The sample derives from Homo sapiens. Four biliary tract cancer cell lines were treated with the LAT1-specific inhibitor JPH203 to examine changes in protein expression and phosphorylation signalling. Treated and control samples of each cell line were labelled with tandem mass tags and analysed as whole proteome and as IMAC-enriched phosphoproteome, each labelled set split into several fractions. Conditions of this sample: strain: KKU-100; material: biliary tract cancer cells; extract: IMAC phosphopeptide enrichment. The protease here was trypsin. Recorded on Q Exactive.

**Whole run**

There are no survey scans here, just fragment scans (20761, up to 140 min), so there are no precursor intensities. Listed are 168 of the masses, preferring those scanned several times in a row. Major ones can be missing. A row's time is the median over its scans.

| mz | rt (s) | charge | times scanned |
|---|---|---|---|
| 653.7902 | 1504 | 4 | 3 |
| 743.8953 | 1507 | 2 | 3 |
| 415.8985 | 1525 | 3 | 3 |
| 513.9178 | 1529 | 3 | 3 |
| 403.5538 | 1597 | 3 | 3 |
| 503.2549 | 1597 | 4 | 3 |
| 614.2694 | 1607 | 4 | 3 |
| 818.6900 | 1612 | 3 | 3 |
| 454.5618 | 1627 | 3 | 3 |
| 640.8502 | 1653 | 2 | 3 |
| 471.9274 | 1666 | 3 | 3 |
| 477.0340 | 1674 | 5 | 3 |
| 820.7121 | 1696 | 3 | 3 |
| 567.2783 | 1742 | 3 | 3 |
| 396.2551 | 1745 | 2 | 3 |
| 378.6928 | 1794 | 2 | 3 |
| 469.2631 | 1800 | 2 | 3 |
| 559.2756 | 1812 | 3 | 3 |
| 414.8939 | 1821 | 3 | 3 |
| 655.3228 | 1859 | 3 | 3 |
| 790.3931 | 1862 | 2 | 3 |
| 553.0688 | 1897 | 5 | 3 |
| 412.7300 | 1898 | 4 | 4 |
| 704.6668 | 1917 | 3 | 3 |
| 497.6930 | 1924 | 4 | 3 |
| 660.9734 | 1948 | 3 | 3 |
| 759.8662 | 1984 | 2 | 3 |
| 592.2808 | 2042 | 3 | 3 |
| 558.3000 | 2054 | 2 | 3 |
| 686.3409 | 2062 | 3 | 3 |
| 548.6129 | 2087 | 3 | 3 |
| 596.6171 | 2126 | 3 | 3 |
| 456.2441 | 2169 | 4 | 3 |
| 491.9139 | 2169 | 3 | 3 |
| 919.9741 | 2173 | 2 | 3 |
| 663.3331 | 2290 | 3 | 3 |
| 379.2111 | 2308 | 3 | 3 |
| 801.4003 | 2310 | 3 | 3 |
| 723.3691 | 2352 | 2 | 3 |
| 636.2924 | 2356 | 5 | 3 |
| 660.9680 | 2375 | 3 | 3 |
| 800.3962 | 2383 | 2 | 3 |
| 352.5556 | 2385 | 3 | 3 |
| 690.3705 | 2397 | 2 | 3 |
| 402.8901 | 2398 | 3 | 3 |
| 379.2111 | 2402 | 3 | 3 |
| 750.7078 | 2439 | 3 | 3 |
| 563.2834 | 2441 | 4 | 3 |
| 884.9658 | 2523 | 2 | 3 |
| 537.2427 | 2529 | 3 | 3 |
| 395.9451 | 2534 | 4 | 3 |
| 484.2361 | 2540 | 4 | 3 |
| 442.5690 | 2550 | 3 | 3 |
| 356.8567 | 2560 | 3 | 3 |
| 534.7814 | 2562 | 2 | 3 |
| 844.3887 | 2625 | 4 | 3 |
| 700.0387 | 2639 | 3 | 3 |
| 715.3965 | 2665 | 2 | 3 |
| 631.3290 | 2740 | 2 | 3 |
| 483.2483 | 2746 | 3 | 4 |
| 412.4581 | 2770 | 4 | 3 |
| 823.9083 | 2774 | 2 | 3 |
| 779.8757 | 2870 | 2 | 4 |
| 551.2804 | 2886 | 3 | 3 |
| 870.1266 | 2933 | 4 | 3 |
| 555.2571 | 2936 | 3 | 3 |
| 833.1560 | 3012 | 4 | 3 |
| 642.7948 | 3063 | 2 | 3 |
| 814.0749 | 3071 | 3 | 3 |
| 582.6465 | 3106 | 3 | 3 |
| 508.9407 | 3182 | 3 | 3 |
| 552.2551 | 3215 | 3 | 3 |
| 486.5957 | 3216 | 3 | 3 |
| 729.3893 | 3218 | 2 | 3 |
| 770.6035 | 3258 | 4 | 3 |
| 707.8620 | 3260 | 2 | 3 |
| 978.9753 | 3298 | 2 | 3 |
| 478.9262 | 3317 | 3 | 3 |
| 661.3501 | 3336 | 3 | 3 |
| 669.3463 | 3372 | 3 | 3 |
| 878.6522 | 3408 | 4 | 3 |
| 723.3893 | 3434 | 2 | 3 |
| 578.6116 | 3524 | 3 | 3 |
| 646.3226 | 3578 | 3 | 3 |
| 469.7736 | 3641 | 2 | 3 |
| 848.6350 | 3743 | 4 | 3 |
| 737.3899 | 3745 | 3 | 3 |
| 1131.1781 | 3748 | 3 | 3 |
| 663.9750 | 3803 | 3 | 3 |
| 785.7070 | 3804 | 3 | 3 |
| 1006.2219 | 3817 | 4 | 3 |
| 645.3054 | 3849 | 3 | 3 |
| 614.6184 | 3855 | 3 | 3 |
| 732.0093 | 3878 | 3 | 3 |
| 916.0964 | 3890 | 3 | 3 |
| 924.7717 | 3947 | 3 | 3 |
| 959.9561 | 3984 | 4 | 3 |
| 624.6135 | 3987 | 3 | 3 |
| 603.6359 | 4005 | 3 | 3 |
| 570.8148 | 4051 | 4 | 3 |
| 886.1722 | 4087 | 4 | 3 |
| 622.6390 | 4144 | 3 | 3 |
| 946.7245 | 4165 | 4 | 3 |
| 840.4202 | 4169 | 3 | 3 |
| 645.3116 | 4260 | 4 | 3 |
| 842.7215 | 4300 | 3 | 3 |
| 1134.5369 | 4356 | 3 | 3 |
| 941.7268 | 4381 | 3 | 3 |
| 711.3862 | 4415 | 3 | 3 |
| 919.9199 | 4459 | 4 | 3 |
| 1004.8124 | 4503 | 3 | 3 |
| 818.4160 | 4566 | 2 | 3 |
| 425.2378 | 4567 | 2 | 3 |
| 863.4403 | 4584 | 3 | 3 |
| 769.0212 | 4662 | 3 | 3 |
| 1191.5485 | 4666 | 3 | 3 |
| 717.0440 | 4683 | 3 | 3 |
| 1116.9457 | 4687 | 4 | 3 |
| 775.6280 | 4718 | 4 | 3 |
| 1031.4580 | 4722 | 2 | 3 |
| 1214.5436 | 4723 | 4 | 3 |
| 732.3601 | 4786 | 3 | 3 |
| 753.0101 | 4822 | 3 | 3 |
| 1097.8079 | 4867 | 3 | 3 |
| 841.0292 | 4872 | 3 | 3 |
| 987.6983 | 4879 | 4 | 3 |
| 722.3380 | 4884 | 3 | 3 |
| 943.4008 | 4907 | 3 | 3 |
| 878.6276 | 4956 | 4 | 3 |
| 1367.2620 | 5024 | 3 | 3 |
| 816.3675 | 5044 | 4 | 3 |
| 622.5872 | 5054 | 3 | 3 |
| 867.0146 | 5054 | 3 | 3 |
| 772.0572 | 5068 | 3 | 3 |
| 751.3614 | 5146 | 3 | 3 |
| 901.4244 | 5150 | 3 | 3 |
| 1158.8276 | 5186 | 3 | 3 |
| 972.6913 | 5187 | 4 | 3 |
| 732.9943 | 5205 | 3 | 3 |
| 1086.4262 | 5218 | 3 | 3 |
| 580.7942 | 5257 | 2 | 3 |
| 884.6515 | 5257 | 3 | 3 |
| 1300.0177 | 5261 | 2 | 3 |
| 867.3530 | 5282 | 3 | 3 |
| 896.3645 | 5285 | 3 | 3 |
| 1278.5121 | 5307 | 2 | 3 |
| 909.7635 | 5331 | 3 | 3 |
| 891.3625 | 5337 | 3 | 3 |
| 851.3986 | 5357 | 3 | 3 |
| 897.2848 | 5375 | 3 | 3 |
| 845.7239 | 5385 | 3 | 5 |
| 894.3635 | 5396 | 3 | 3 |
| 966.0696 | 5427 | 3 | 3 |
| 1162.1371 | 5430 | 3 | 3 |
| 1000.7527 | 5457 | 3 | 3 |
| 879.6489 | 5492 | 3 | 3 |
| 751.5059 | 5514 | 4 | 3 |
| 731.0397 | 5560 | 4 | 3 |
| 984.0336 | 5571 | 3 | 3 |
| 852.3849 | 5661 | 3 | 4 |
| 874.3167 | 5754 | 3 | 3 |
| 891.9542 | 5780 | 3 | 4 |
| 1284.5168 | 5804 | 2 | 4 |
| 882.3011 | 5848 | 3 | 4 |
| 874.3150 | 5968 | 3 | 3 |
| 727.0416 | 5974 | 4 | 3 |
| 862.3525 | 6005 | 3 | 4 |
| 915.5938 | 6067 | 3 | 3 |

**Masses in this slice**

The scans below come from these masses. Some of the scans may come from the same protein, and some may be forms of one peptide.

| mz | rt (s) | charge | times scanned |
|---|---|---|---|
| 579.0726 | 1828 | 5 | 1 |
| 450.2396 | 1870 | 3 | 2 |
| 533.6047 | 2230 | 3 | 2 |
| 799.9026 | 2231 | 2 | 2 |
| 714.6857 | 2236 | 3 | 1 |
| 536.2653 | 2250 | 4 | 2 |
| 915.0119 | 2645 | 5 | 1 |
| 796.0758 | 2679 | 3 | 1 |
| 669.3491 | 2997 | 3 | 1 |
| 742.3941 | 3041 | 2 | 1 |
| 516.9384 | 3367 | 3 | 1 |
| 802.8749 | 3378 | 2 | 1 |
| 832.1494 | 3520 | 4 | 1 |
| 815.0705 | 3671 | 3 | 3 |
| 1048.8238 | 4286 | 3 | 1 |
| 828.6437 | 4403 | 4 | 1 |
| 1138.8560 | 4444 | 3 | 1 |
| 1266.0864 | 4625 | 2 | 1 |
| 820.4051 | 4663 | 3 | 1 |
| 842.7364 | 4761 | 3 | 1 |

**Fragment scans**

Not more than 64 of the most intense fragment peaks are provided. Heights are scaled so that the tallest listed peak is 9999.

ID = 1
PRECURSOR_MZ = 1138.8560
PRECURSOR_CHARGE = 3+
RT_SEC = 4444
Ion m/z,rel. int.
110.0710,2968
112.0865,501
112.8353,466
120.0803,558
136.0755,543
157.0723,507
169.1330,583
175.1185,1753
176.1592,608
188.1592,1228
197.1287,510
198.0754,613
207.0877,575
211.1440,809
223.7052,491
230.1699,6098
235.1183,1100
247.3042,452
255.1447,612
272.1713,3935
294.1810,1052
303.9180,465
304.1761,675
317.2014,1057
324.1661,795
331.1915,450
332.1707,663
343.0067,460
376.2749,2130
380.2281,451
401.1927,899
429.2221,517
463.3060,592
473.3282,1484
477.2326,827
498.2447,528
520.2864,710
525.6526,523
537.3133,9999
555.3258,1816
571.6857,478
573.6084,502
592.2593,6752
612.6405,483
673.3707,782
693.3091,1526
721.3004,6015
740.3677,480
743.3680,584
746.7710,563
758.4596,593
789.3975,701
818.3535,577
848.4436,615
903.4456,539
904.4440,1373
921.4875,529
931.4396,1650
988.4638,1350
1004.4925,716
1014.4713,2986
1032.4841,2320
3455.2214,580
Leading candidate: [+229.1629]-SC[+57.0215]DEPLTPPPHS[+79.9663]PTSM[+15.9949]LQLIHDPVS[+79.9663]PR as its M+1 isotope
Posterior probability: 0.55
Other possibilities: [+229.1629]-SC[+57.0215]DEPLTPPPHSPTS[+79.9663]M[+15.9949]LQLIHDPVS[+79.9663]PR as its M+1 isotope [0.15]; [+229.1629]-SC[+57.0215]DEPLTPPPHSPT[+79.9663]SM[+15.9949]LQLIHDPVS[+79.9663]PR as its M+1 isotope [0.15]
Source protein: Lysine-specific demethylase 2A (KDM2A, Q9Y2K7)
Assignments, assuming the first: 110.07: Imm-H, 112.09: Imm-R-17, 169.13: internal PV-28, 175.12: y(1), 197.13: internal PV, 211.14: internal PL, 230.17: cleaved tag, 235.12: internal PH, 255.14: y(2)-17, 272.17: y(2), 317.20: b(1), 332.17: internal PPH, 429.22: internal PPPH, 477.23: b(2), 537.31: y(5)-98, 592.26: b(3), 693.31: a(4), 721.30: b(4), 789.40: y(7)-98, 818.35: b(5), 903.45: a(6), 904.44: a(6)+i, 931.44: b(6), 1004.49: a(7), 1014.47: b(7)-18, 1032.48: b(7)

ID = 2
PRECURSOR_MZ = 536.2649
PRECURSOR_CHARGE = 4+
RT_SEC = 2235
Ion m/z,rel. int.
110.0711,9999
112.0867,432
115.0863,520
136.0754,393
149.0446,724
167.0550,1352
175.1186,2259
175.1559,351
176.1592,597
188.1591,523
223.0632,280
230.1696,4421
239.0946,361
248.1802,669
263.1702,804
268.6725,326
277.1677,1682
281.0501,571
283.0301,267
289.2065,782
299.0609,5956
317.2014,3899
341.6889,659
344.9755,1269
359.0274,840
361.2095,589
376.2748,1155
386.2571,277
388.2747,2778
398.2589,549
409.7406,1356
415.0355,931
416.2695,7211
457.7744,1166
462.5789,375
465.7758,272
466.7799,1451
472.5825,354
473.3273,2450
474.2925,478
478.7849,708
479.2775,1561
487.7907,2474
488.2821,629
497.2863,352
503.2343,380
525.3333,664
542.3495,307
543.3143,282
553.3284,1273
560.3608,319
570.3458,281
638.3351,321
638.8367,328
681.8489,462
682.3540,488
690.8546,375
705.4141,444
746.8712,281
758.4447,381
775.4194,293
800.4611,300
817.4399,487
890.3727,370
Leading candidate: [+229.1629]-SVHES[+79.9663]GQNNRYSPK[+229.1629] as its M+1 isotope
Posterior probability: 0.45
Other possibilities: [+229.1629]-SVHESGQNNRYS[+79.9663]PK[+229.1629] as its M+1 isotope [0.25]
Source protein: Neurabin-1 (PPP1R9A, Q9ULJ8), if the peptide is right
Assignments, assuming the first: 110.07: Imm-H, 112.09: Imm-R-17, 136.08: Imm-Y, 230.17: cleaved tag, 277.17: b(3)(2+), 289.21: a(1), 317.20: b(1), 341.69: b(4)(2+), 376.27: y(1), 388.27: a(2), 398.26: b(2)-18, 416.27: b(2), 473.33: y(2), 488.28: y(6)-18(2+), 497.29: y(6)(2+), 525.33: a(3), 542.35: y(3)-18, 553.33: b(3), 560.36: y(3), 638.34: y(9)-17(2+), 638.84: y(9)-17(2+)+i, 705.41: y(4)-18

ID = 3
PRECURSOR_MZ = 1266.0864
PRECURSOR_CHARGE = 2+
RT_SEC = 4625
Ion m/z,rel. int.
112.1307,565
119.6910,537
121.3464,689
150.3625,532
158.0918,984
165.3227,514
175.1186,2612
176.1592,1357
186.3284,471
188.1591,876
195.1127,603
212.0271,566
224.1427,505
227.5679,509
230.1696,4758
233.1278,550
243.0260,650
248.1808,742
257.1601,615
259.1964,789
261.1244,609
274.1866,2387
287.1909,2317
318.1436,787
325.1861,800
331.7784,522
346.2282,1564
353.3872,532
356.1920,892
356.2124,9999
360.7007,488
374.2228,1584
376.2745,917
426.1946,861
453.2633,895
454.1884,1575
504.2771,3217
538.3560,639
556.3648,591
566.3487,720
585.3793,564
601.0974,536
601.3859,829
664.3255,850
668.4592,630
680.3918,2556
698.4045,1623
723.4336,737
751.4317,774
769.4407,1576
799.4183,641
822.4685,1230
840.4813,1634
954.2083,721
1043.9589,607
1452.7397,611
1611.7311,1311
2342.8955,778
Leading candidate: [+229.1629]-GS[+79.9663]PLNAAPYGIESMSQDTEVR
Posterior probability: 0.99
Other possibilities: none
Source protein: Tyrosine-protein phosphatase non-receptor type 1 (PTPN1, P18031)
Assignments: 158.09: y(1)-17, 175.12: y(1), 230.17: cleaved tag, 233.13: internal PY-28, 257.16: y(2)-17, 259.20: a(1), 261.12: internal PY, 274.19: y(2), 287.19: b(1), 318.14: internal PYG, 325.19: internal PLN, 356.21: b(2)-98, 426.19: a(2), 453.26: b(3)-98, 454.19: b(2), 504.28: y(4), 566.35: b(4)-98, 664.33: b(4), 680.39: b(5)-98, 751.43: b(6)-98, 822.47: b(7)-98, 1611.73: y(14)

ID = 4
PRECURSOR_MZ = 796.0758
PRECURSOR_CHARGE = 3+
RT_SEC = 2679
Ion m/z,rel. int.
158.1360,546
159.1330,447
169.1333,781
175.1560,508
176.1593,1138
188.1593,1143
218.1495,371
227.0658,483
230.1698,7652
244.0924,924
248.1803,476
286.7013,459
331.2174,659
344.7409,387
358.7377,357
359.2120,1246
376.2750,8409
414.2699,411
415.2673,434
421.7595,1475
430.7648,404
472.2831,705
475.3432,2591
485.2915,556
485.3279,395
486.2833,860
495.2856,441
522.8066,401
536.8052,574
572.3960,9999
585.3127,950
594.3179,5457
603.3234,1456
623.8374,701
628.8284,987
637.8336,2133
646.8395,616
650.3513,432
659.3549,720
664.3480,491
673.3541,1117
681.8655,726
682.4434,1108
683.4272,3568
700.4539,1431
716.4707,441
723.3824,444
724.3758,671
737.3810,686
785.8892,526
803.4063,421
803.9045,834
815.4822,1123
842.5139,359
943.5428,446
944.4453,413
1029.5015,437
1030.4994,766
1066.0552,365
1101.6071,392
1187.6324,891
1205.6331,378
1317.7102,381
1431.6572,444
Leading candidate: [+229.1629]-EK[+229.1629]GS[+79.9663]ETDSAQDQPVK[+229.1629]
Posterior probability: 0.70
Other possibilities: [+229.1629]-EK[+229.1629]GSET[+79.9663]DSAQDQPVK[+229.1629] [0.25]
Source protein: Glycylpeptide N-tetradecanoyltransferase 1 (NMT1, P30419)
Assignments, assuming the first: 230.17: cleaved tag, 244.09: internal QD, 286.70: y(3)(2+), 331.22: a(1), 358.74: b(2)(2+), 359.21: b(1), 376.28: y(1), 421.76: b(4)-98(2+), 475.34: y(2), 486.28: b(5)-98(2+), 536.81: b(6)-98(2+), 572.40: y(3), 594.32: b(7)-98(2+), 637.83: b(8)-98(2+), 673.35: b(9)-98(2+), 682.44: y(4)-18, 683.43: y(4)-17, 700.45: y(4), 716.47: b(2), 737.38: b(10)-98(2+), 815.48: y(5), 842.51: b(4)-98, 943.54: y(6), 1101.61: y(8), 1187.63: b(7)-98

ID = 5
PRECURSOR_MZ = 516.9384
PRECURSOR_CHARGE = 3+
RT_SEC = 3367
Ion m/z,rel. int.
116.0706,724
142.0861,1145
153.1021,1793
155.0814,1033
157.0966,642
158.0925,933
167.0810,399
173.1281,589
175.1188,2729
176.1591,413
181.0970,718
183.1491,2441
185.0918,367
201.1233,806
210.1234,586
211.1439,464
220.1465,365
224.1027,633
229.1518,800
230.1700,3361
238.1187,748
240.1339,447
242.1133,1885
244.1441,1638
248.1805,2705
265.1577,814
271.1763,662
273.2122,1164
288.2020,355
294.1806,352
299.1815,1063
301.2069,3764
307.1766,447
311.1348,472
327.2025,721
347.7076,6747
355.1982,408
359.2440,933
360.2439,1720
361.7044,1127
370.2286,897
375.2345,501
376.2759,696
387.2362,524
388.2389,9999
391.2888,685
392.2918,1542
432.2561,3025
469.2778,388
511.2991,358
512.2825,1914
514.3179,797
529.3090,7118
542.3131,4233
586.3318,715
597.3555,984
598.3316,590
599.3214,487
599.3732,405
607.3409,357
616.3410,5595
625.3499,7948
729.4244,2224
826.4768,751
Leading candidate: [+229.1629]-ASPGT[+79.9663]PLSPGSLR
Posterior probability: 0.99
Other possibilities: none
Source protein: Solute carrier organic anion transporter family member 4A1 (SLCO4A1, Q96BD0)
Assignments: 155.08: internal PG, 157.10: internal SP-28, 158.09: y(1)-17, 167.08: internal SP-18, 173.13: internal LS-28, 175.12: y(1), 183.15: internal PL-28, 185.09: internal SP, 201.12: internal LS, 211.14: internal PL, 224.10: internal SPG-18, 230.17: cleaved tag, 242.11: internal SPG, 265.16: y(5)(2+), 271.18: y(2)-17, 273.21: a(1), 288.20: y(2), 301.21: b(1), 355.20: internal LSPG, 360.24: a(2), 370.23: b(2)-18, 375.23: y(3), 388.24: b(2), 432.26: y(4), 511.30: y(5)-18, 512.28: y(5)-17, 514.32: a(4), 529.31: y(5), 542.31: b(4), 598.33: y(6)-18, 616.34: y(6), 625.35: b(5)-98, 729.42: y(7), 826.48: y(8)

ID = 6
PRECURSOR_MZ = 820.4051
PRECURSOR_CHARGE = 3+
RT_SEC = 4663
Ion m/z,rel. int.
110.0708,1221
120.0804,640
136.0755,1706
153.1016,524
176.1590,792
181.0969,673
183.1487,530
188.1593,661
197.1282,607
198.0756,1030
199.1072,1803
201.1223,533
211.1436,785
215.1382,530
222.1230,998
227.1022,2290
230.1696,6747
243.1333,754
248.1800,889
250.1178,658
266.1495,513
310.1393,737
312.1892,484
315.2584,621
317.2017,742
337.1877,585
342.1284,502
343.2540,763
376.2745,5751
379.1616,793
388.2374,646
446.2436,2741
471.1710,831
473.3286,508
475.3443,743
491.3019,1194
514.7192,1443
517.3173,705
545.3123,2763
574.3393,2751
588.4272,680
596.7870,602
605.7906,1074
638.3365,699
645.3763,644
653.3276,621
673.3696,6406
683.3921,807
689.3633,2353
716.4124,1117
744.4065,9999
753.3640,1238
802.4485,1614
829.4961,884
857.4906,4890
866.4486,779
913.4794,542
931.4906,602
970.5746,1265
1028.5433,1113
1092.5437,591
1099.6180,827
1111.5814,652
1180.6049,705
Leading candidate: [+229.1629]-SEVQAIIEST[+79.9663]PELDM[+15.9949]DK[+229.1629]
Posterior probability: 0.80
Other possibilities: [+229.1629]-SEVQAIIES[+79.9663]TPELDM[+15.9949]DK[+229.1629] [0.20]
Source protein: C-Jun-amino-terminal kinase-interacting protein 4 (SPAG9, O60271)
Assignments, assuming the first: 199.11: internal PE-28, 215.14: internal IE-28, 227.10: internal PE, 230.17: cleaved tag, 243.13: internal IE, 317.20: b(1), 376.27: y(1), 446.24: b(2), 491.30: y(2), 517.32: a(3), 545.31: b(3), 574.34: y(3)-64, 638.34: y(3), 645.38: a(4), 673.37: b(4), 689.36: y(4)-64, 716.41: a(5), 744.41: b(5), 753.36: y(4), 802.45: y(5)-64, 829.50: a(6), 857.49: b(6), 866.45: y(5), 931.49: y(6)-64, 970.57: b(7), 1028.54: y(7)-64, 1092.54: y(7), 1099.62: b(8)

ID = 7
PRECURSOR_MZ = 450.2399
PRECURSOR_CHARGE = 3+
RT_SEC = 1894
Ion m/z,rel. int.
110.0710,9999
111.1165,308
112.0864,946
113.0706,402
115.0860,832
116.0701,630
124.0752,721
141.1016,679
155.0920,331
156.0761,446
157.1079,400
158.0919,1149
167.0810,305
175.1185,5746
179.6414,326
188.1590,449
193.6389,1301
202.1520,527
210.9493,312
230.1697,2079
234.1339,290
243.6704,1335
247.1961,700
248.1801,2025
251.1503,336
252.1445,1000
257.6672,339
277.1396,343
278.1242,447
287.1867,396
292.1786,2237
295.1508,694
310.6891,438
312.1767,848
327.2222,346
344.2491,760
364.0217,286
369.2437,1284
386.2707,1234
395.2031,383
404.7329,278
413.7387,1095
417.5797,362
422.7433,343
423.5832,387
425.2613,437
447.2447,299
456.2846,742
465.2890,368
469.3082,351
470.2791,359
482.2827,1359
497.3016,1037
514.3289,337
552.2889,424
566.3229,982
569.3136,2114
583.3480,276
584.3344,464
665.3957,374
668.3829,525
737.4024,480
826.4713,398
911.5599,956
Leading candidate: [+229.1629]-RQS[+79.9663]VSGLHR
Posterior probability: 0.99
Other possibilities: none
Source protein: Leucine-rich repeat-containing protein 47 (LRRC47, Q8N1G4)
Assignments: 110.07: Imm-H, 112.09: Imm-R-17, 157.11: y(1)-18, 158.09: y(1)-17, 175.12: y(1), 193.64: b(1)(2+), 230.17: cleaved tag, 251.15: internal LH, 257.67: b(2)(2+), 292.18: b(3)-98(2+), 295.15: y(2)-17, 312.18: y(2), 386.27: b(1), 395.20: internal SGLH, 413.74: b(6)-98(2+), 417.58: precursor-98(3+), 425.26: y(3), 470.28: b(7)-98(2+), 482.28: y(4), 497.30: b(2)-17, 514.33: b(2), 552.29: y(5)-17, 569.31: y(5), 583.35: b(3)-98, 668.38: y(6), 737.40: y(7)-98, 826.47: b(6)-98

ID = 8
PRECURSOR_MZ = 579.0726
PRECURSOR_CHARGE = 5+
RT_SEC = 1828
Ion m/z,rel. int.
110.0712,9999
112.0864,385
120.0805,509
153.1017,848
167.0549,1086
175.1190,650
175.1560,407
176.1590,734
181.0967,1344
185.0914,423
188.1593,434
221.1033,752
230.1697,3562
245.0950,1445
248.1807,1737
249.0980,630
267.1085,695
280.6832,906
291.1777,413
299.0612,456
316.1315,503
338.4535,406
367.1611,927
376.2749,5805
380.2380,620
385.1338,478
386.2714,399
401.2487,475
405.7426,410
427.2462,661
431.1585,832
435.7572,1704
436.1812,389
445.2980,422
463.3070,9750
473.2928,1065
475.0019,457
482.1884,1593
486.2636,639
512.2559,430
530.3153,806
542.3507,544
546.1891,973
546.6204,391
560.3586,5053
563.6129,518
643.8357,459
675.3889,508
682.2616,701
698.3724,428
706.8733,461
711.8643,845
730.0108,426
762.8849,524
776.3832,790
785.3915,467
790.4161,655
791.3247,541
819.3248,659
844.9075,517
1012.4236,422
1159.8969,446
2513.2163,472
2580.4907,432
Leading candidate: [+229.1629]-RTASRS[+79.9663]PASC[+57.0215]HEHPM[+15.9949]ADDPSK[+229.1629]
Posterior probability: 0.95
Other possibilities: none
Source protein: Oxysterol-binding protein-related protein 10 (OSBPL10, Q9BXB5)
Assignments: 110.07: Imm-H, 112.09: Imm-R-17, 185.09: internal PS, 230.17: cleaved tag, 245.10: internal PM[+15.9949], 249.10: internal HE-18, 267.11: internal HE, 280.68: y(3)(2+), 316.13: internal PM[+15.9949]A, 376.27: y(1), 386.27: b(1), 401.25: b(5)(2+), 431.16: internal PM[+15.9949]AD, 435.76: b(6)-98(2+), 445.30: y(2)-18, 463.31: y(2), 542.35: y(3)-18, 546.19: internal PM[+15.9949]ADD, 560.36: y(3), 675.39: y(4), 682.26: internal PASC[+57.0215]HE, 711.86: b(11)-98(2+), 776.38: b(12)-98(2+), 790.42: y(5), 844.91: b(13)-98(2+)

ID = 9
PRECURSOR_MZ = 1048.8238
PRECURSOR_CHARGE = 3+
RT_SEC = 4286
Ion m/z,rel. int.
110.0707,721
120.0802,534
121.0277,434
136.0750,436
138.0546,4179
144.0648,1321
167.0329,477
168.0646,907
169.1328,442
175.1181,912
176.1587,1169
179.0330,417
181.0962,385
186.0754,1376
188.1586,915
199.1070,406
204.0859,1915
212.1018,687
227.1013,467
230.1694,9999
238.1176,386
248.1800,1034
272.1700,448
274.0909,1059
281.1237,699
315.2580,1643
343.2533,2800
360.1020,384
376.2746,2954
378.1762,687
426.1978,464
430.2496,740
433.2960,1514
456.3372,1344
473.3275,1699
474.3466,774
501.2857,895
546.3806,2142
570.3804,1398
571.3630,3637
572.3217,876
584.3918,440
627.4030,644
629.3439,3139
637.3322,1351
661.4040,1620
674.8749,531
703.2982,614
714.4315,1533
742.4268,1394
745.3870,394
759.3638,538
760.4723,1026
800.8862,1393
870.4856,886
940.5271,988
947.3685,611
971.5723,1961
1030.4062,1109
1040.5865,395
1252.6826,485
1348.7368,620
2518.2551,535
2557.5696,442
Leading candidate: [+229.1629]-LLNSTNREDEDT[+79.9663]PPNS[+79.9663]PNVDLGK[+229.1629] as its M+1 isotope
Posterior probability: 0.90
Other possibilities: [+229.1629]-LLNS[+79.9663]TNREDEDTPPNS[+79.9663]PNVDLGK[+229.1629] as its M+1 isotope [0.05]
Source protein: FYVE, RhoGEF and PH domain-containing protein 1 (FGD1, P98174)
Assignments, assuming the first: 230.17: cleaved tag, 315.26: a(1), 343.25: b(1), 360.10: internal DED, 376.27: y(1), 426.20: internal PNVD, 433.30: y(2), 456.34: b(2), 546.38: y(3), 570.38: b(3), 661.40: y(4), 674.87: y(11)-98(2+), 760.47: y(5), 971.57: y(7), 1040.59: y(8)-98, 1348.74: y(11)-98

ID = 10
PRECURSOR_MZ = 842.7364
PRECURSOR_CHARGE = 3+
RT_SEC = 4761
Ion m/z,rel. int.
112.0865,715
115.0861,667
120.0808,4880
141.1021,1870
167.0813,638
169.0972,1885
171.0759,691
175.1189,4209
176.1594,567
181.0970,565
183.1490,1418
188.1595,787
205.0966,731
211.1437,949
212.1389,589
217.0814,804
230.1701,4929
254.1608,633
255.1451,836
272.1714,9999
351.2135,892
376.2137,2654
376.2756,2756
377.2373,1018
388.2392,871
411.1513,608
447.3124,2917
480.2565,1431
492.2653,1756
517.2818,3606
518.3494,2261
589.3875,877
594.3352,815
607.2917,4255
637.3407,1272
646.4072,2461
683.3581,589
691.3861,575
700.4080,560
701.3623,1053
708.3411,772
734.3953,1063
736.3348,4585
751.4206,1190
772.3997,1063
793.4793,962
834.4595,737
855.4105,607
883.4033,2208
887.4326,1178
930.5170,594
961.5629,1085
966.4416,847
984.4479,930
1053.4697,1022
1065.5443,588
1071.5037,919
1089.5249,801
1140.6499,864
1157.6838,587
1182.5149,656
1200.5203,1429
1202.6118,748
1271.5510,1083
Leading candidate: [+229.1629]-FDDEFTSEAPILT[+79.9663]PPREPR
Posterior probability: 0.99
Other possibilities: none
Source protein: Serine/threonine-protein kinase N2 (PKN2, Q16513)
Assignments: 112.09: Imm-R-17, 120.08: Imm-F, 141.10: internal AP-28, 169.10: internal AP, 175.12: y(1), 183.15: internal PI-28, 211.14: internal PI, 217.08: internal SE, 230.17: cleaved tag, 254.16: y(2)-18, 255.15: y(2)-17, 272.17: y(2), 351.21: internal PPR, 376.21: y(6)(2+), 377.24: b(1), 480.26: internal PPRE, 492.27: b(2), 607.29: b(3), 637.34: y(5)-17, 708.34: a(4), 734.40: y(6)-17, 736.33: b(4), 751.42: y(6), 834.46: y(7)-98, 855.41: a(5), 883.40: b(5), 887.43: y(15)-17(2+), 966.44: b(6)-18, 984.45: b(6), 1053.47: b(7)-18, 1157.68: y(10)-98, 1182.51: b(8)-18, 1200.52: b(8), 1271.55: b(9)

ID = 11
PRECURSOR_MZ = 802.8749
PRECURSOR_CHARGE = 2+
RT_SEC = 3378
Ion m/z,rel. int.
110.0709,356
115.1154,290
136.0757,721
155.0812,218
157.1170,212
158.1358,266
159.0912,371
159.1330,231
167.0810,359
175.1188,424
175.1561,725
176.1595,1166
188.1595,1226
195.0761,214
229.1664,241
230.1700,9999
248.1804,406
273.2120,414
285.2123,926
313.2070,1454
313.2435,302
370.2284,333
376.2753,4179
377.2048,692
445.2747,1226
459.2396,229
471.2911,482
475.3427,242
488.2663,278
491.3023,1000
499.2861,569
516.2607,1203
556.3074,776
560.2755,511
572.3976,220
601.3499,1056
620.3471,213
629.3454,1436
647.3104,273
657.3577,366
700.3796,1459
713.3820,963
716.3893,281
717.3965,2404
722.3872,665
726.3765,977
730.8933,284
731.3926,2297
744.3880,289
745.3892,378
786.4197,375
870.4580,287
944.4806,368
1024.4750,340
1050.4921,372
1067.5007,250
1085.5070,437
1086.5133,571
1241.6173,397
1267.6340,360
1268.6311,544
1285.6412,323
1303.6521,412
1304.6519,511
Leading candidate: [+229.1629]-M[+15.9949]WGTS[+79.9663]PEDK[+229.1629]
Posterior probability: 0.85
Other possibilities: [+229.1629]-M[+15.9949]WGT[+79.9663]SPEDK[+229.1629] [0.10]
Source protein: mRNA (2'-O-methyladenosine-N(6)-)-methyltransferase (PCIF1, Q9H4Z3)
Assignments, assuming the first: 159.09: Imm-W, 230.17: cleaved tag, 376.28: y(1), 377.20: b(1), 491.30: y(2), 499.29: b(2)-64, 556.31: b(3)-64, 620.35: y(3), 657.36: b(4)-64, 717.40: y(4), 786.42: y(5)-98, 944.48: y(7)-98

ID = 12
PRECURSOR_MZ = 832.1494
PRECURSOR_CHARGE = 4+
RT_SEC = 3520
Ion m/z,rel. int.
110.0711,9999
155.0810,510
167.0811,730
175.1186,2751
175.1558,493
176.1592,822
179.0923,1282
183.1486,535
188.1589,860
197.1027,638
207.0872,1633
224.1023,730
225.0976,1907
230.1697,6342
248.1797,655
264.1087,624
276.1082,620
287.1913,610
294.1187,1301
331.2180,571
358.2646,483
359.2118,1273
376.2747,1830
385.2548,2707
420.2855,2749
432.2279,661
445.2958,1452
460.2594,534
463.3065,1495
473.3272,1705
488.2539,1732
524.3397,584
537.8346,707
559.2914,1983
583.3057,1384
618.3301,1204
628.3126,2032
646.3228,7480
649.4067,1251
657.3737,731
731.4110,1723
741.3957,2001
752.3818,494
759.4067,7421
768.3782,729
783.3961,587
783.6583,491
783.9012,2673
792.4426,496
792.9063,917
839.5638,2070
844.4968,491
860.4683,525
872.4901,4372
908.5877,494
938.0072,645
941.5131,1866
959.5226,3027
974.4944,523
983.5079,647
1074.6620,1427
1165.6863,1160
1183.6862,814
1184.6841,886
Leading candidate: [+229.1629]-EEASLLSHS[+79.9663]PGTSNQSQPC[+57.0215]S[+79.9663]PK[+229.1629]PIR
Posterior probability: 0.65
Other possibilities: [+229.1629]-EEASLLSHS[+79.9663]PGTS[+79.9663]NQSQPC[+57.0215]SPK[+229.1629]PIR [0.10]; [+229.1629]-EEASLLSHS[+79.9663]PGTSNQS[+79.9663]QPC[+57.0215]SPK[+229.1629]PIR [0.10]; [+229.1629]-EEASLLSHS[+79.9663]PGT[+79.9663]SNQSQPC[+57.0215]SPK[+229.1629]PIR [0.05]
Source protein: mRNA (2'-O-methyladenosine-N(6)-)-methyltransferase (PCIF1, Q9H4Z3)
Assignments, assuming the first: 110.07: Imm-H, 155.08: internal PG, 175.12: y(1), 197.10: internal SH-28, 207.09: internal SH-18, 225.10: internal SH, 230.17: cleaved tag, 331.22: a(1), 359.21: b(1), 385.25: y(3), 420.29: y(5)(2+), 460.26: a(2), 488.25: b(2), 559.29: b(3), 583.31: b(9)-98(2+), 618.33: a(4), 628.31: b(4)-18, 646.32: b(4), 731.41: a(5), 741.40: b(5)-18, 759.41: b(5), 839.56: y(5), 844.50: a(6), 872.49: b(6), 908.59: y(6)-98, 941.51: b(7)-18, 959.52: b(7)

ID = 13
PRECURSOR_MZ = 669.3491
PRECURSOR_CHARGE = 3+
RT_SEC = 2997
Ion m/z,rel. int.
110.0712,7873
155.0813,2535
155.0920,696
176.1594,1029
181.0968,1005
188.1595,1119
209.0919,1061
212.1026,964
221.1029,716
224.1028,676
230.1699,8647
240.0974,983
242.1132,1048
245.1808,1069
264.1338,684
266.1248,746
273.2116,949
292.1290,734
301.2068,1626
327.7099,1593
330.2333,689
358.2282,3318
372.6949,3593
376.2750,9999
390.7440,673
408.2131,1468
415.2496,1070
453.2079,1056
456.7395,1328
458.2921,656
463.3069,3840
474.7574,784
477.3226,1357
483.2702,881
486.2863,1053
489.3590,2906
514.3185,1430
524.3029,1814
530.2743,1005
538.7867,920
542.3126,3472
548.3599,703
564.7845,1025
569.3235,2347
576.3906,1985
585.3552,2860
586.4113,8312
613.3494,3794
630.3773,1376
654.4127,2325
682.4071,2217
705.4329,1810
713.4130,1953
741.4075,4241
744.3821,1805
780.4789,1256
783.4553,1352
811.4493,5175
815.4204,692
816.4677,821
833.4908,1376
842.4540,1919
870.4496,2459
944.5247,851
Leading candidate: [+229.1629]-AGPSAQEPGSQT[+79.9663]PLK[+229.1629]
Posterior probability: 0.80
Other possibilities: [+229.1629]-AGPSAQEPGS[+79.9663]QTPLK[+229.1629] [0.15]
Source protein: C-Jun-amino-terminal kinase-interacting protein 4 (SPAG9, O60271)
Assignments, assuming the first: 224.10: internal GPS-18, 230.17: cleaved tag, 242.11: internal GPS, 245.18: y(2)(2+), 273.21: a(1), 301.21: b(1), 330.23: a(2), 358.23: b(2), 376.28: y(1), 489.36: y(2), 514.32: a(4), 524.30: b(4)-18, 542.31: b(4), 585.36: a(5), 586.41: y(3), 613.35: b(5), 713.41: a(6), 741.41: b(6), 842.45: a(7), 870.45: b(7)

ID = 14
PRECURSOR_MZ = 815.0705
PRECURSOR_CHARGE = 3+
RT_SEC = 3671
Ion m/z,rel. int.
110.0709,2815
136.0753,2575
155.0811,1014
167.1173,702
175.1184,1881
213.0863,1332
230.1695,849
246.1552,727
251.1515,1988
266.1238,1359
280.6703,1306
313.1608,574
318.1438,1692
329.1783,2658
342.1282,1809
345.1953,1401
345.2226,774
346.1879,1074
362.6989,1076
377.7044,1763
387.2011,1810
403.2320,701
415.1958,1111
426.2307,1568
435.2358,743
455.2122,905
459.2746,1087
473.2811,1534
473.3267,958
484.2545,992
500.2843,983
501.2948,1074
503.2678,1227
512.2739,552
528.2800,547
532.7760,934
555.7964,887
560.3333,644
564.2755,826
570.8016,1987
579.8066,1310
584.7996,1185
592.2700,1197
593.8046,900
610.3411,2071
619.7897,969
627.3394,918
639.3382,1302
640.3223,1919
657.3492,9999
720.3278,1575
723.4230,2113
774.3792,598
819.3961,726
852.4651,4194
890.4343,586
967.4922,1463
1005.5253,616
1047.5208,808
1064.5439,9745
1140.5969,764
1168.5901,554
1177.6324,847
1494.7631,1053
Leading candidate: [+229.1629]-DRSS[+79.9663]PPPGYIPDELHQVAR
Posterior probability: 0.90
Other possibilities: [+229.1629]-DRS[+79.9663]SPPPGYIPDELHQVAR [0.10]
Source protein: Mitogen-activated protein kinase kinase kinase 2 (MAP3K2, Q9Y2U5)
Assignments, assuming the first: 110.07: Imm-H, 136.08: Imm-Y, 155.08: internal PG, 175.12: y(1), 213.09: internal PD, 230.17: cleaved tag, 246.16: y(2), 251.15: b(2)(2+), 266.12: internal HQ, 318.14: internal PGY, 329.18: b(4)-98(2+), 342.13: internal PDE, 345.20: b(1), 345.22: y(3), 377.70: b(5)-98(2+), 415.20: internal PPGY, 426.23: b(6)-98(2+), 455.21: internal IPDE, 473.28: y(4), 484.25: y(8)(2+), 501.29: b(2), 503.27: b(8)-98(2+), 528.28: internal PPGYI, 532.78: y(9)(2+), 560.33: a(3), 584.80: b(9)-98(2+), 592.27: internal PDELH, 610.34: y(5), 657.35: b(4)-98, 720.33: internal PDELHQ, 723.42: y(6), 852.47: y(7), 967.49: y(8), 1005.53: b(8)-98, 1047.52: y(9)-17, 1064.54: y(9), 1168.59: b(9)-98, 1177.63: y(10), 1494.76: y(13)

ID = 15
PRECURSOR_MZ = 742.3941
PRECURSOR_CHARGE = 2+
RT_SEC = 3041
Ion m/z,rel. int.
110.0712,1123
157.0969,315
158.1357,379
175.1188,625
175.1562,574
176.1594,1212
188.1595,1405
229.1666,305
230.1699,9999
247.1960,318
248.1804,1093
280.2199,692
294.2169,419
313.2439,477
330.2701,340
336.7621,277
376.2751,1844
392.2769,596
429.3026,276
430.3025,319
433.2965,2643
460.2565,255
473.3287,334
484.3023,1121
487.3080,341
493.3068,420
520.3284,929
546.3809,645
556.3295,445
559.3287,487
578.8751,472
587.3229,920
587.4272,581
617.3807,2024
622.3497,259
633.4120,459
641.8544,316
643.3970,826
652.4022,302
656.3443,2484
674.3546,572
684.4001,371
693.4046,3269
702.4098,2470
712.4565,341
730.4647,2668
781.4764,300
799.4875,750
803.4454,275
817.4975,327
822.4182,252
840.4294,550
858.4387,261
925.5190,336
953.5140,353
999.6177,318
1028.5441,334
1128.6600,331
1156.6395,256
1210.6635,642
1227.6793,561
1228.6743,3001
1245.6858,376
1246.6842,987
Leading candidate: [+229.1629]-EEVS[+79.9663]PLGSK[+229.1629]
Posterior probability: 0.85
Other possibilities: [+229.1629]-EEVS[+79.9663]PLSGK[+229.1629] [0.15]
Source protein: FYVE, RhoGEF and PH domain-containing protein 6 (FGD6, Q6ZV73)
Assignments, assuming the first: 230.17: cleaved tag, 376.28: y(1), 460.26: a(2), 520.33: y(3), 559.33: a(3), 587.32: b(3), 633.41: y(4), 656.34: b(4)-98, 693.40: precursor-98(2+), 712.46: y(5)-18, 730.46: y(5), 799.49: y(6)-98

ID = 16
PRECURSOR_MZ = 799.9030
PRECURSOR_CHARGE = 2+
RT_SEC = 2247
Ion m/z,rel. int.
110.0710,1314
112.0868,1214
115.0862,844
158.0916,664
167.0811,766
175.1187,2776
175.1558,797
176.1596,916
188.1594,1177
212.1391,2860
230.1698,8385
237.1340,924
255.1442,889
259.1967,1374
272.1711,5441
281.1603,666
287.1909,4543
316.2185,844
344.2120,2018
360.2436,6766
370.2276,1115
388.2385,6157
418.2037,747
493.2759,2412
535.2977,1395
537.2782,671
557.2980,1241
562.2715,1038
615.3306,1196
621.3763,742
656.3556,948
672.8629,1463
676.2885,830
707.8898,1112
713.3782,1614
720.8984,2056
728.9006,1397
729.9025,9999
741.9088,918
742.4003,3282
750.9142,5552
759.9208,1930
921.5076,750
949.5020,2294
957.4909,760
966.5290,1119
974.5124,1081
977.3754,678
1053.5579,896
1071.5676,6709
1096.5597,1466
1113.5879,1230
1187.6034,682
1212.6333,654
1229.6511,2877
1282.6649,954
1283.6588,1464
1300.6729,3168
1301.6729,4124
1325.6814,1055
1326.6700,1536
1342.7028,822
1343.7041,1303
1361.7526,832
Leading candidate: [+229.1629]-GTPGGGGPRPPS[+79.9663]PR
Posterior probability: 0.99
Other possibilities: none
Source protein: M-phase-specific PLK1-interacting protein (MPLKIP, Q8TAP9)
Assignments: 112.09: Imm-R-17, 158.09: y(1)-17, 175.12: y(1), 230.17: cleaved tag, 255.14: y(2)-17, 259.20: a(1), 272.17: y(2), 287.19: b(1), 360.24: a(2), 370.23: b(2)-18, 388.24: b(2), 535.30: y(5)-98, 557.30: y(12)-98(2+), 615.33: b(12)-98(2+), 656.36: b(6), 713.38: b(7), 750.91: precursor-98(2+), 949.50: b(9)-17, 966.53: b(9), 1113.59: y(12)-98, 1229.65: b(12)-98

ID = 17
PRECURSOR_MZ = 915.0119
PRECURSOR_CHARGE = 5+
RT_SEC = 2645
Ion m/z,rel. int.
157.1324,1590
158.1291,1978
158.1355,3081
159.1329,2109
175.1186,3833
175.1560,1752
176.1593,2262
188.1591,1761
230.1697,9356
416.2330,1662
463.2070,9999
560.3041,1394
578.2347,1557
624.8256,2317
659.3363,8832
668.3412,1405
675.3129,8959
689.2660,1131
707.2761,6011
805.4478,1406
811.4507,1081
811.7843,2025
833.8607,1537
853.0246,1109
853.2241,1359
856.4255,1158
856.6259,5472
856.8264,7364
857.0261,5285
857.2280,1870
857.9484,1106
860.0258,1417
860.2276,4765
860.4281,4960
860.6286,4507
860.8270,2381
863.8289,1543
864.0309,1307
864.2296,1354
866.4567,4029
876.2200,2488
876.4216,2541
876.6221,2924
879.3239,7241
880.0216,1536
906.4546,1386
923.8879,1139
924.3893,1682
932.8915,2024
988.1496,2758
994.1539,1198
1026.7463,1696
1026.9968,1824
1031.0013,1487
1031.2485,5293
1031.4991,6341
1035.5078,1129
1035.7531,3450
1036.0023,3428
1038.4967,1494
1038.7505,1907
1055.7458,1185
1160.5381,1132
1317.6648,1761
Leading candidate: unknown

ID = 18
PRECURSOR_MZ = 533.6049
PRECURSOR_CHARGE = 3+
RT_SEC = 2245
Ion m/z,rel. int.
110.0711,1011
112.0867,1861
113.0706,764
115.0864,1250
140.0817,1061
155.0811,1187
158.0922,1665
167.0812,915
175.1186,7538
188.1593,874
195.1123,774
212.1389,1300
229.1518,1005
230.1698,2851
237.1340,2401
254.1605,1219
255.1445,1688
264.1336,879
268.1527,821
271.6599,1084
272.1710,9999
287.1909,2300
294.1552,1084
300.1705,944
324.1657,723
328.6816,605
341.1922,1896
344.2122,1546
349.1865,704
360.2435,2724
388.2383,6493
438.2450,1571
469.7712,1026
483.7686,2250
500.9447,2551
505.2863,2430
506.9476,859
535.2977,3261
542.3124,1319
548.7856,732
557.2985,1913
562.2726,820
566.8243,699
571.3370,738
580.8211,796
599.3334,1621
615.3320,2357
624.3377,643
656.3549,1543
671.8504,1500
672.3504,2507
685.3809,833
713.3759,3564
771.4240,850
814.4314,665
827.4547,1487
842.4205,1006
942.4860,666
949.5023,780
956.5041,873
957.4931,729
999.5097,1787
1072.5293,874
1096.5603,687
Same neutral mass as scan 16, in a different charge state and at about the same time. Shared peaks include scan 16's b(1), b(2), b(6), b(7), y(1) and y(2).
Leading candidate: [+229.1629]-GTPGGGGPRPPS[+79.9663]PR
Posterior probability: 0.99
Other possibilities: none
Source protein: M-phase-specific PLK1-interacting protein (MPLKIP, Q8TAP9)
Assignments: 112.09: Imm-R-17, 155.08: internal PG, 158.09: y(1)-17, 175.12: y(1), 195.11: internal PP, 230.17: cleaved tag, 254.16: y(2)-18, 255.14: y(2)-17, 268.15: y(5)-98(2+), 272.17: y(2), 287.19: b(1), 341.19: y(3)-98, 360.24: a(2), 388.24: b(2), 438.25: y(4)-98, 483.77: b(9)(2+), 500.94: precursor-98(3+), 535.30: y(5)-98, 542.31: b(4), 557.30: y(12)-98(2+), 571.34: a(5), 580.82: b(11)(2+), 599.33: b(5), 615.33: b(12)-98(2+), 656.35: b(6), 685.38: a(7), 713.38: b(7), 949.50: b(9)-17

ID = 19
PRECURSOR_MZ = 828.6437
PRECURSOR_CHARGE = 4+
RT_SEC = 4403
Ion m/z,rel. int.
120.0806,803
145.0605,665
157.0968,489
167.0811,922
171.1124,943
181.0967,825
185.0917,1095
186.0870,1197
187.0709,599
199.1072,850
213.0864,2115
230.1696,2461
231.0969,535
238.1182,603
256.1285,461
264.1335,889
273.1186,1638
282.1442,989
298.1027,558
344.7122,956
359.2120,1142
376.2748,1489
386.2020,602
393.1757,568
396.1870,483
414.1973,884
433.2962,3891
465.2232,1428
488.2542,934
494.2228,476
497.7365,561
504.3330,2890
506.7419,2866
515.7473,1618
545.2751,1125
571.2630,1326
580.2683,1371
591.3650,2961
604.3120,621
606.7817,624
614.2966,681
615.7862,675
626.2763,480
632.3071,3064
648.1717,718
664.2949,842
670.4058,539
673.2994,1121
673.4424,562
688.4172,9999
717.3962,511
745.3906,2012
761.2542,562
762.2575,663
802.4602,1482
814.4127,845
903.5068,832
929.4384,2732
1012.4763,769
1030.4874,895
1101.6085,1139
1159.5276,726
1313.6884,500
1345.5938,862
Leading candidate: [+229.1629]-EEGSLS[+79.9663]DTEADAVSGQLPDPTTNPSAGK[+229.1629]
Posterior probability: 0.95
Other possibilities: none
Source protein: Leucine-rich repeat-containing protein 47 (LRRC47, Q8N1G4)
Assignments: 145.06: internal GS, 157.10: internal PS-28, 167.08: internal PS-18, 171.11: internal AV, 181.10: internal PT-18, 185.09: internal PS, 186.09: internal GQ, 187.07: internal EG, 199.11: internal PT, 213.09: internal PD, 230.17: cleaved tag, 231.10: internal TE, 238.12: internal PSA-18, 256.13: internal PSA, 273.12: internal SGQ, 344.71: y(5)(2+), 359.21: b(1), 376.27: y(1), 386.20: internal SGQL, 414.20: internal PTTN, 433.30: y(2), 488.25: b(2), 504.33: y(3), 545.28: b(3), 591.37: y(4), 604.31: a(4), 614.30: b(4)-18, 626.28: internal PDPTTN, 632.31: b(4), 670.41: y(5)-18, 688.42: y(5), 717.40: a(5), 745.39: b(5), 802.46: y(6), 814.41: b(6)-98, 903.51: y(7), 929.44: b(7)-98, 1030.49: b(8)-98, 1101.61: y(9), 1159.53: b(9)-98, 1313.69: y(11), 1345.59: b(11)-98

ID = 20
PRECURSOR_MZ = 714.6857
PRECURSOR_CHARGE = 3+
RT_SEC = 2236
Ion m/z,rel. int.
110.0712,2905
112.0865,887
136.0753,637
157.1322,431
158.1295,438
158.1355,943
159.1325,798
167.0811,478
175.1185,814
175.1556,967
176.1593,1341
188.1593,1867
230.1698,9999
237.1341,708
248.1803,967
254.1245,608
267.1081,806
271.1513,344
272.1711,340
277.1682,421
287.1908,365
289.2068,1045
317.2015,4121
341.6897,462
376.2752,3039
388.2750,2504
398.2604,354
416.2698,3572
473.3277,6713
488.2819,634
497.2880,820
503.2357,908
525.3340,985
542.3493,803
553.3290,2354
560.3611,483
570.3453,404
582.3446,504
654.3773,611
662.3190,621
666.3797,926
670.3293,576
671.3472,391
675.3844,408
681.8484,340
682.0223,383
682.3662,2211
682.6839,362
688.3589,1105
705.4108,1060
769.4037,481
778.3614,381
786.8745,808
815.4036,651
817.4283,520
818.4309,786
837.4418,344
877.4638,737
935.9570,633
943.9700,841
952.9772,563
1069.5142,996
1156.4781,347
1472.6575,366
Leading candidate: [+229.1629]-SVHESGQNNRYS[+79.9663]PK[+229.1629] as its M+1 isotope
Posterior probability: 0.55
Other possibilities: [+229.1629]-SVHESGQN[+0.9840]NRY[+79.9663]SPK[+229.1629] [0.20]; [+229.1629]-SVHESGQ[+0.9840]NNRY[+79.9663]SPK[+229.1629] [0.05]; [+229.1629]-SVHESGQNN[+0.9840]RY[+79.9663]SPK[+229.1629] [0.05]
Source protein: Neurabin-1 (PPP1R9A, Q9ULJ8)
Assignments, assuming the first: 110.07: Imm-H, 112.09: Imm-R-17, 136.08: Imm-Y, 230.17: cleaved tag, 237.13: internal VH, 267.11: internal HE, 271.15: internal NR, 277.17: b(3)(2+), 289.21: a(1), 317.20: b(1), 341.69: b(4)(2+), 376.28: y(1), 388.28: a(2), 398.26: b(2)-18, 416.27: b(2), 473.33: y(2), 488.28: y(6)-98(2+), 525.33: a(3), 542.35: y(3)-98, 553.33: b(3), 654.38: a(4), 682.37: b(4), 705.41: y(4)-98, 769.40: b(5)

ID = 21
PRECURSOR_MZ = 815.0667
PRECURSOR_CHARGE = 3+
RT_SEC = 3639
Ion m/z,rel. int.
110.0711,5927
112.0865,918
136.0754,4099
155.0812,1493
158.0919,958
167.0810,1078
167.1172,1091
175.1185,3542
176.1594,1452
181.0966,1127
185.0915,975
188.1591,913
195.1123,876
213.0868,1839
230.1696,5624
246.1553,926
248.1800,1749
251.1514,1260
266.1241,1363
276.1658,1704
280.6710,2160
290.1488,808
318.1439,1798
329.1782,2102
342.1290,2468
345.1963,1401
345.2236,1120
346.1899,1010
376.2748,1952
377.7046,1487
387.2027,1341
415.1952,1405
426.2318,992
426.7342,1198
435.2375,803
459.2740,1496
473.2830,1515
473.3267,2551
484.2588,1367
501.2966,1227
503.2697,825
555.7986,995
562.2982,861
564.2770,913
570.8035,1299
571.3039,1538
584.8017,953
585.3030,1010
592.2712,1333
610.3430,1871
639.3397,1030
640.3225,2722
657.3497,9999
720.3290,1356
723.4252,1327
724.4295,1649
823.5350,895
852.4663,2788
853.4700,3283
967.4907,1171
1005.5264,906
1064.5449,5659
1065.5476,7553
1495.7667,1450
The same precursor as scan 14. Shared peaks include scan 14's y(2), y(3), y(4), y(5), y(6), y(7), y(8) and y(9).
Leading candidate: [+229.1629]-DRSS[+79.9663]PPPGYIPDELHQVAR
Posterior probability: 0.95
Other possibilities: none
Source protein: Mitogen-activated protein kinase kinase kinase 2 (MAP3K2, Q9Y2U5)
Assignments: 110.07: Imm-H, 112.09: Imm-R-17, 136.08: Imm-Y, 155.08: internal PG, 158.09: y(1)-17, 167.12: internal PP-28, 175.12: y(1), 185.09: internal PD-28, 195.11: internal PP, 213.09: internal PD, 230.17: cleaved tag, 246.16: y(2), 251.15: b(2)(2+), 266.12: internal HQ, 318.14: internal PGY, 329.18: b(4)-98(2+), 342.13: internal PDE, 345.20: b(1), 345.22: y(3), 377.70: b(5)-98(2+), 415.20: internal PPGY, 426.23: b(6)-98(2+), 426.73: y(7)(2+), 473.28: y(4), 501.30: b(2), 503.27: b(8)-98(2+), 571.30: b(3)-17, 584.80: b(9)-98(2+), 585.30: b(9)-98(2+)+i, 592.27: internal PDELH, 610.34: y(5), 657.35: b(4)-98, 720.33: internal PDELHQ, 723.43: y(6), 852.47: y(7), 967.49: y(8), 1005.53: b(8)-98, 1064.54: y(9)

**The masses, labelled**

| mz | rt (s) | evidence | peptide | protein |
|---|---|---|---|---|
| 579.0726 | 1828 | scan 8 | [+229.1629]-RTASRS[+79.9663]PASC[+57.0215]HEHPM[+15.9949]ADDPSK[+229.1629] | OSBPL10 |
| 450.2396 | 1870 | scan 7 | [+229.1629]-RQS[+79.9663]VSGLHR | LRRC47 |
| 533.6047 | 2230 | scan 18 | [+229.1629]-GTPGGGGPRPPS[+79.9663]PR | MPLKIP |
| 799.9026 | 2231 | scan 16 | [+229.1629]-GTPGGGGPRPPS[+79.9663]PR | MPLKIP |
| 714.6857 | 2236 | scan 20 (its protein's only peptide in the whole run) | [+229.1629]-SVHESGQNNRYS[+79.9663]PK[+229.1629] as its M+1 isotope (modification uncertain) | PPP1R9A (rests on one peptide) |
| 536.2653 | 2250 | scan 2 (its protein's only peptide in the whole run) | [+229.1629]-SVHES[+79.9663]GQNNRYSPK[+229.1629] as its M+1 isotope (only a guess) | PPP1R9A, if the peptide is right (rests on one peptide) |
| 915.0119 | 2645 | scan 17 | not assigned | - |
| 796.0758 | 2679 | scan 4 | [+229.1629]-EK[+229.1629]GS[+79.9663]ETDSAQDQPVK[+229.1629] (site uncertain) | NMT1 |
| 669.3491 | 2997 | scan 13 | [+229.1629]-AGPSAQEPGSQT[+79.9663]PLK[+229.1629] (site uncertain) | SPAG9 |
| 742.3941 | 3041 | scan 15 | [+229.1629]-EEVS[+79.9663]PLGSK[+229.1629] | FGD6 |
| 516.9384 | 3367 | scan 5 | [+229.1629]-ASPGT[+79.9663]PLSPGSLR | SLCO4A1 |
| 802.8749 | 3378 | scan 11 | [+229.1629]-M[+15.9949]WGTS[+79.9663]PEDK[+229.1629] (site uncertain) | PCIF1 |
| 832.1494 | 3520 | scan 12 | [+229.1629]-EEASLLSHS[+79.9663]PGTSNQSQPC[+57.0215]S[+79.9663]PK[+229.1629]PIR (site uncertain) | PCIF1 |
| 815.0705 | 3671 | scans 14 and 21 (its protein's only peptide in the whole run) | [+229.1629]-DRSS[+79.9663]PPPGYIPDELHQVAR | MAP3K2 (rests on one peptide) |
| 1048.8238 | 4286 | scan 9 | [+229.1629]-LLNSTNREDEDT[+79.9663]PPNS[+79.9663]PNVDLGK[+229.1629] as its M+1 isotope (site uncertain) | FGD1 |
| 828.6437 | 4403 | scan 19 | [+229.1629]-EEGSLS[+79.9663]DTEADAVSGQLPDPTTNPSAGK[+229.1629] | LRRC47 |
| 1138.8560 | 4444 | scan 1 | [+229.1629]-SC[+57.0215]DEPLTPPPHS[+79.9663]PTSM[+15.9949]LQLIHDPVS[+79.9663]PR as its M+1 isotope (site uncertain) | KDM2A |
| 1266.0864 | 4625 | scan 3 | [+229.1629]-GS[+79.9663]PLNAAPYGIESMSQDTEVR | PTPN1 |
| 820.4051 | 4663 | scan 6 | [+229.1629]-SEVQAIIEST[+79.9663]PELDM[+15.9949]DK[+229.1629] (site uncertain) | SPAG9 |
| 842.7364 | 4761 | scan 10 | [+229.1629]-FDDEFTSEAPILT[+79.9663]PPREPR | PKN2 |

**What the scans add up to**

- Scans 6 and 13: 2 peptides of C-Jun-amino-terminal kinase-interacting protein 4 (SPAG9, O60271). These scans cover residues 339-355 and 1253-1267 of its 1321 residues.
- Scans 7 and 19: 2 peptides of Leucine-rich repeat-containing protein 47 (LRRC47, Q8N1G4). These scans cover residues 429-437 and 515-542 of its 583 residues.
- Scans 11 and 12: 2 peptides of mRNA (2'-O-methyladenosine-N(6)-)-methyltransferase (PCIF1, Q9H4Z3). These scans cover residues 11-35 and 155-163 of its 704 residues.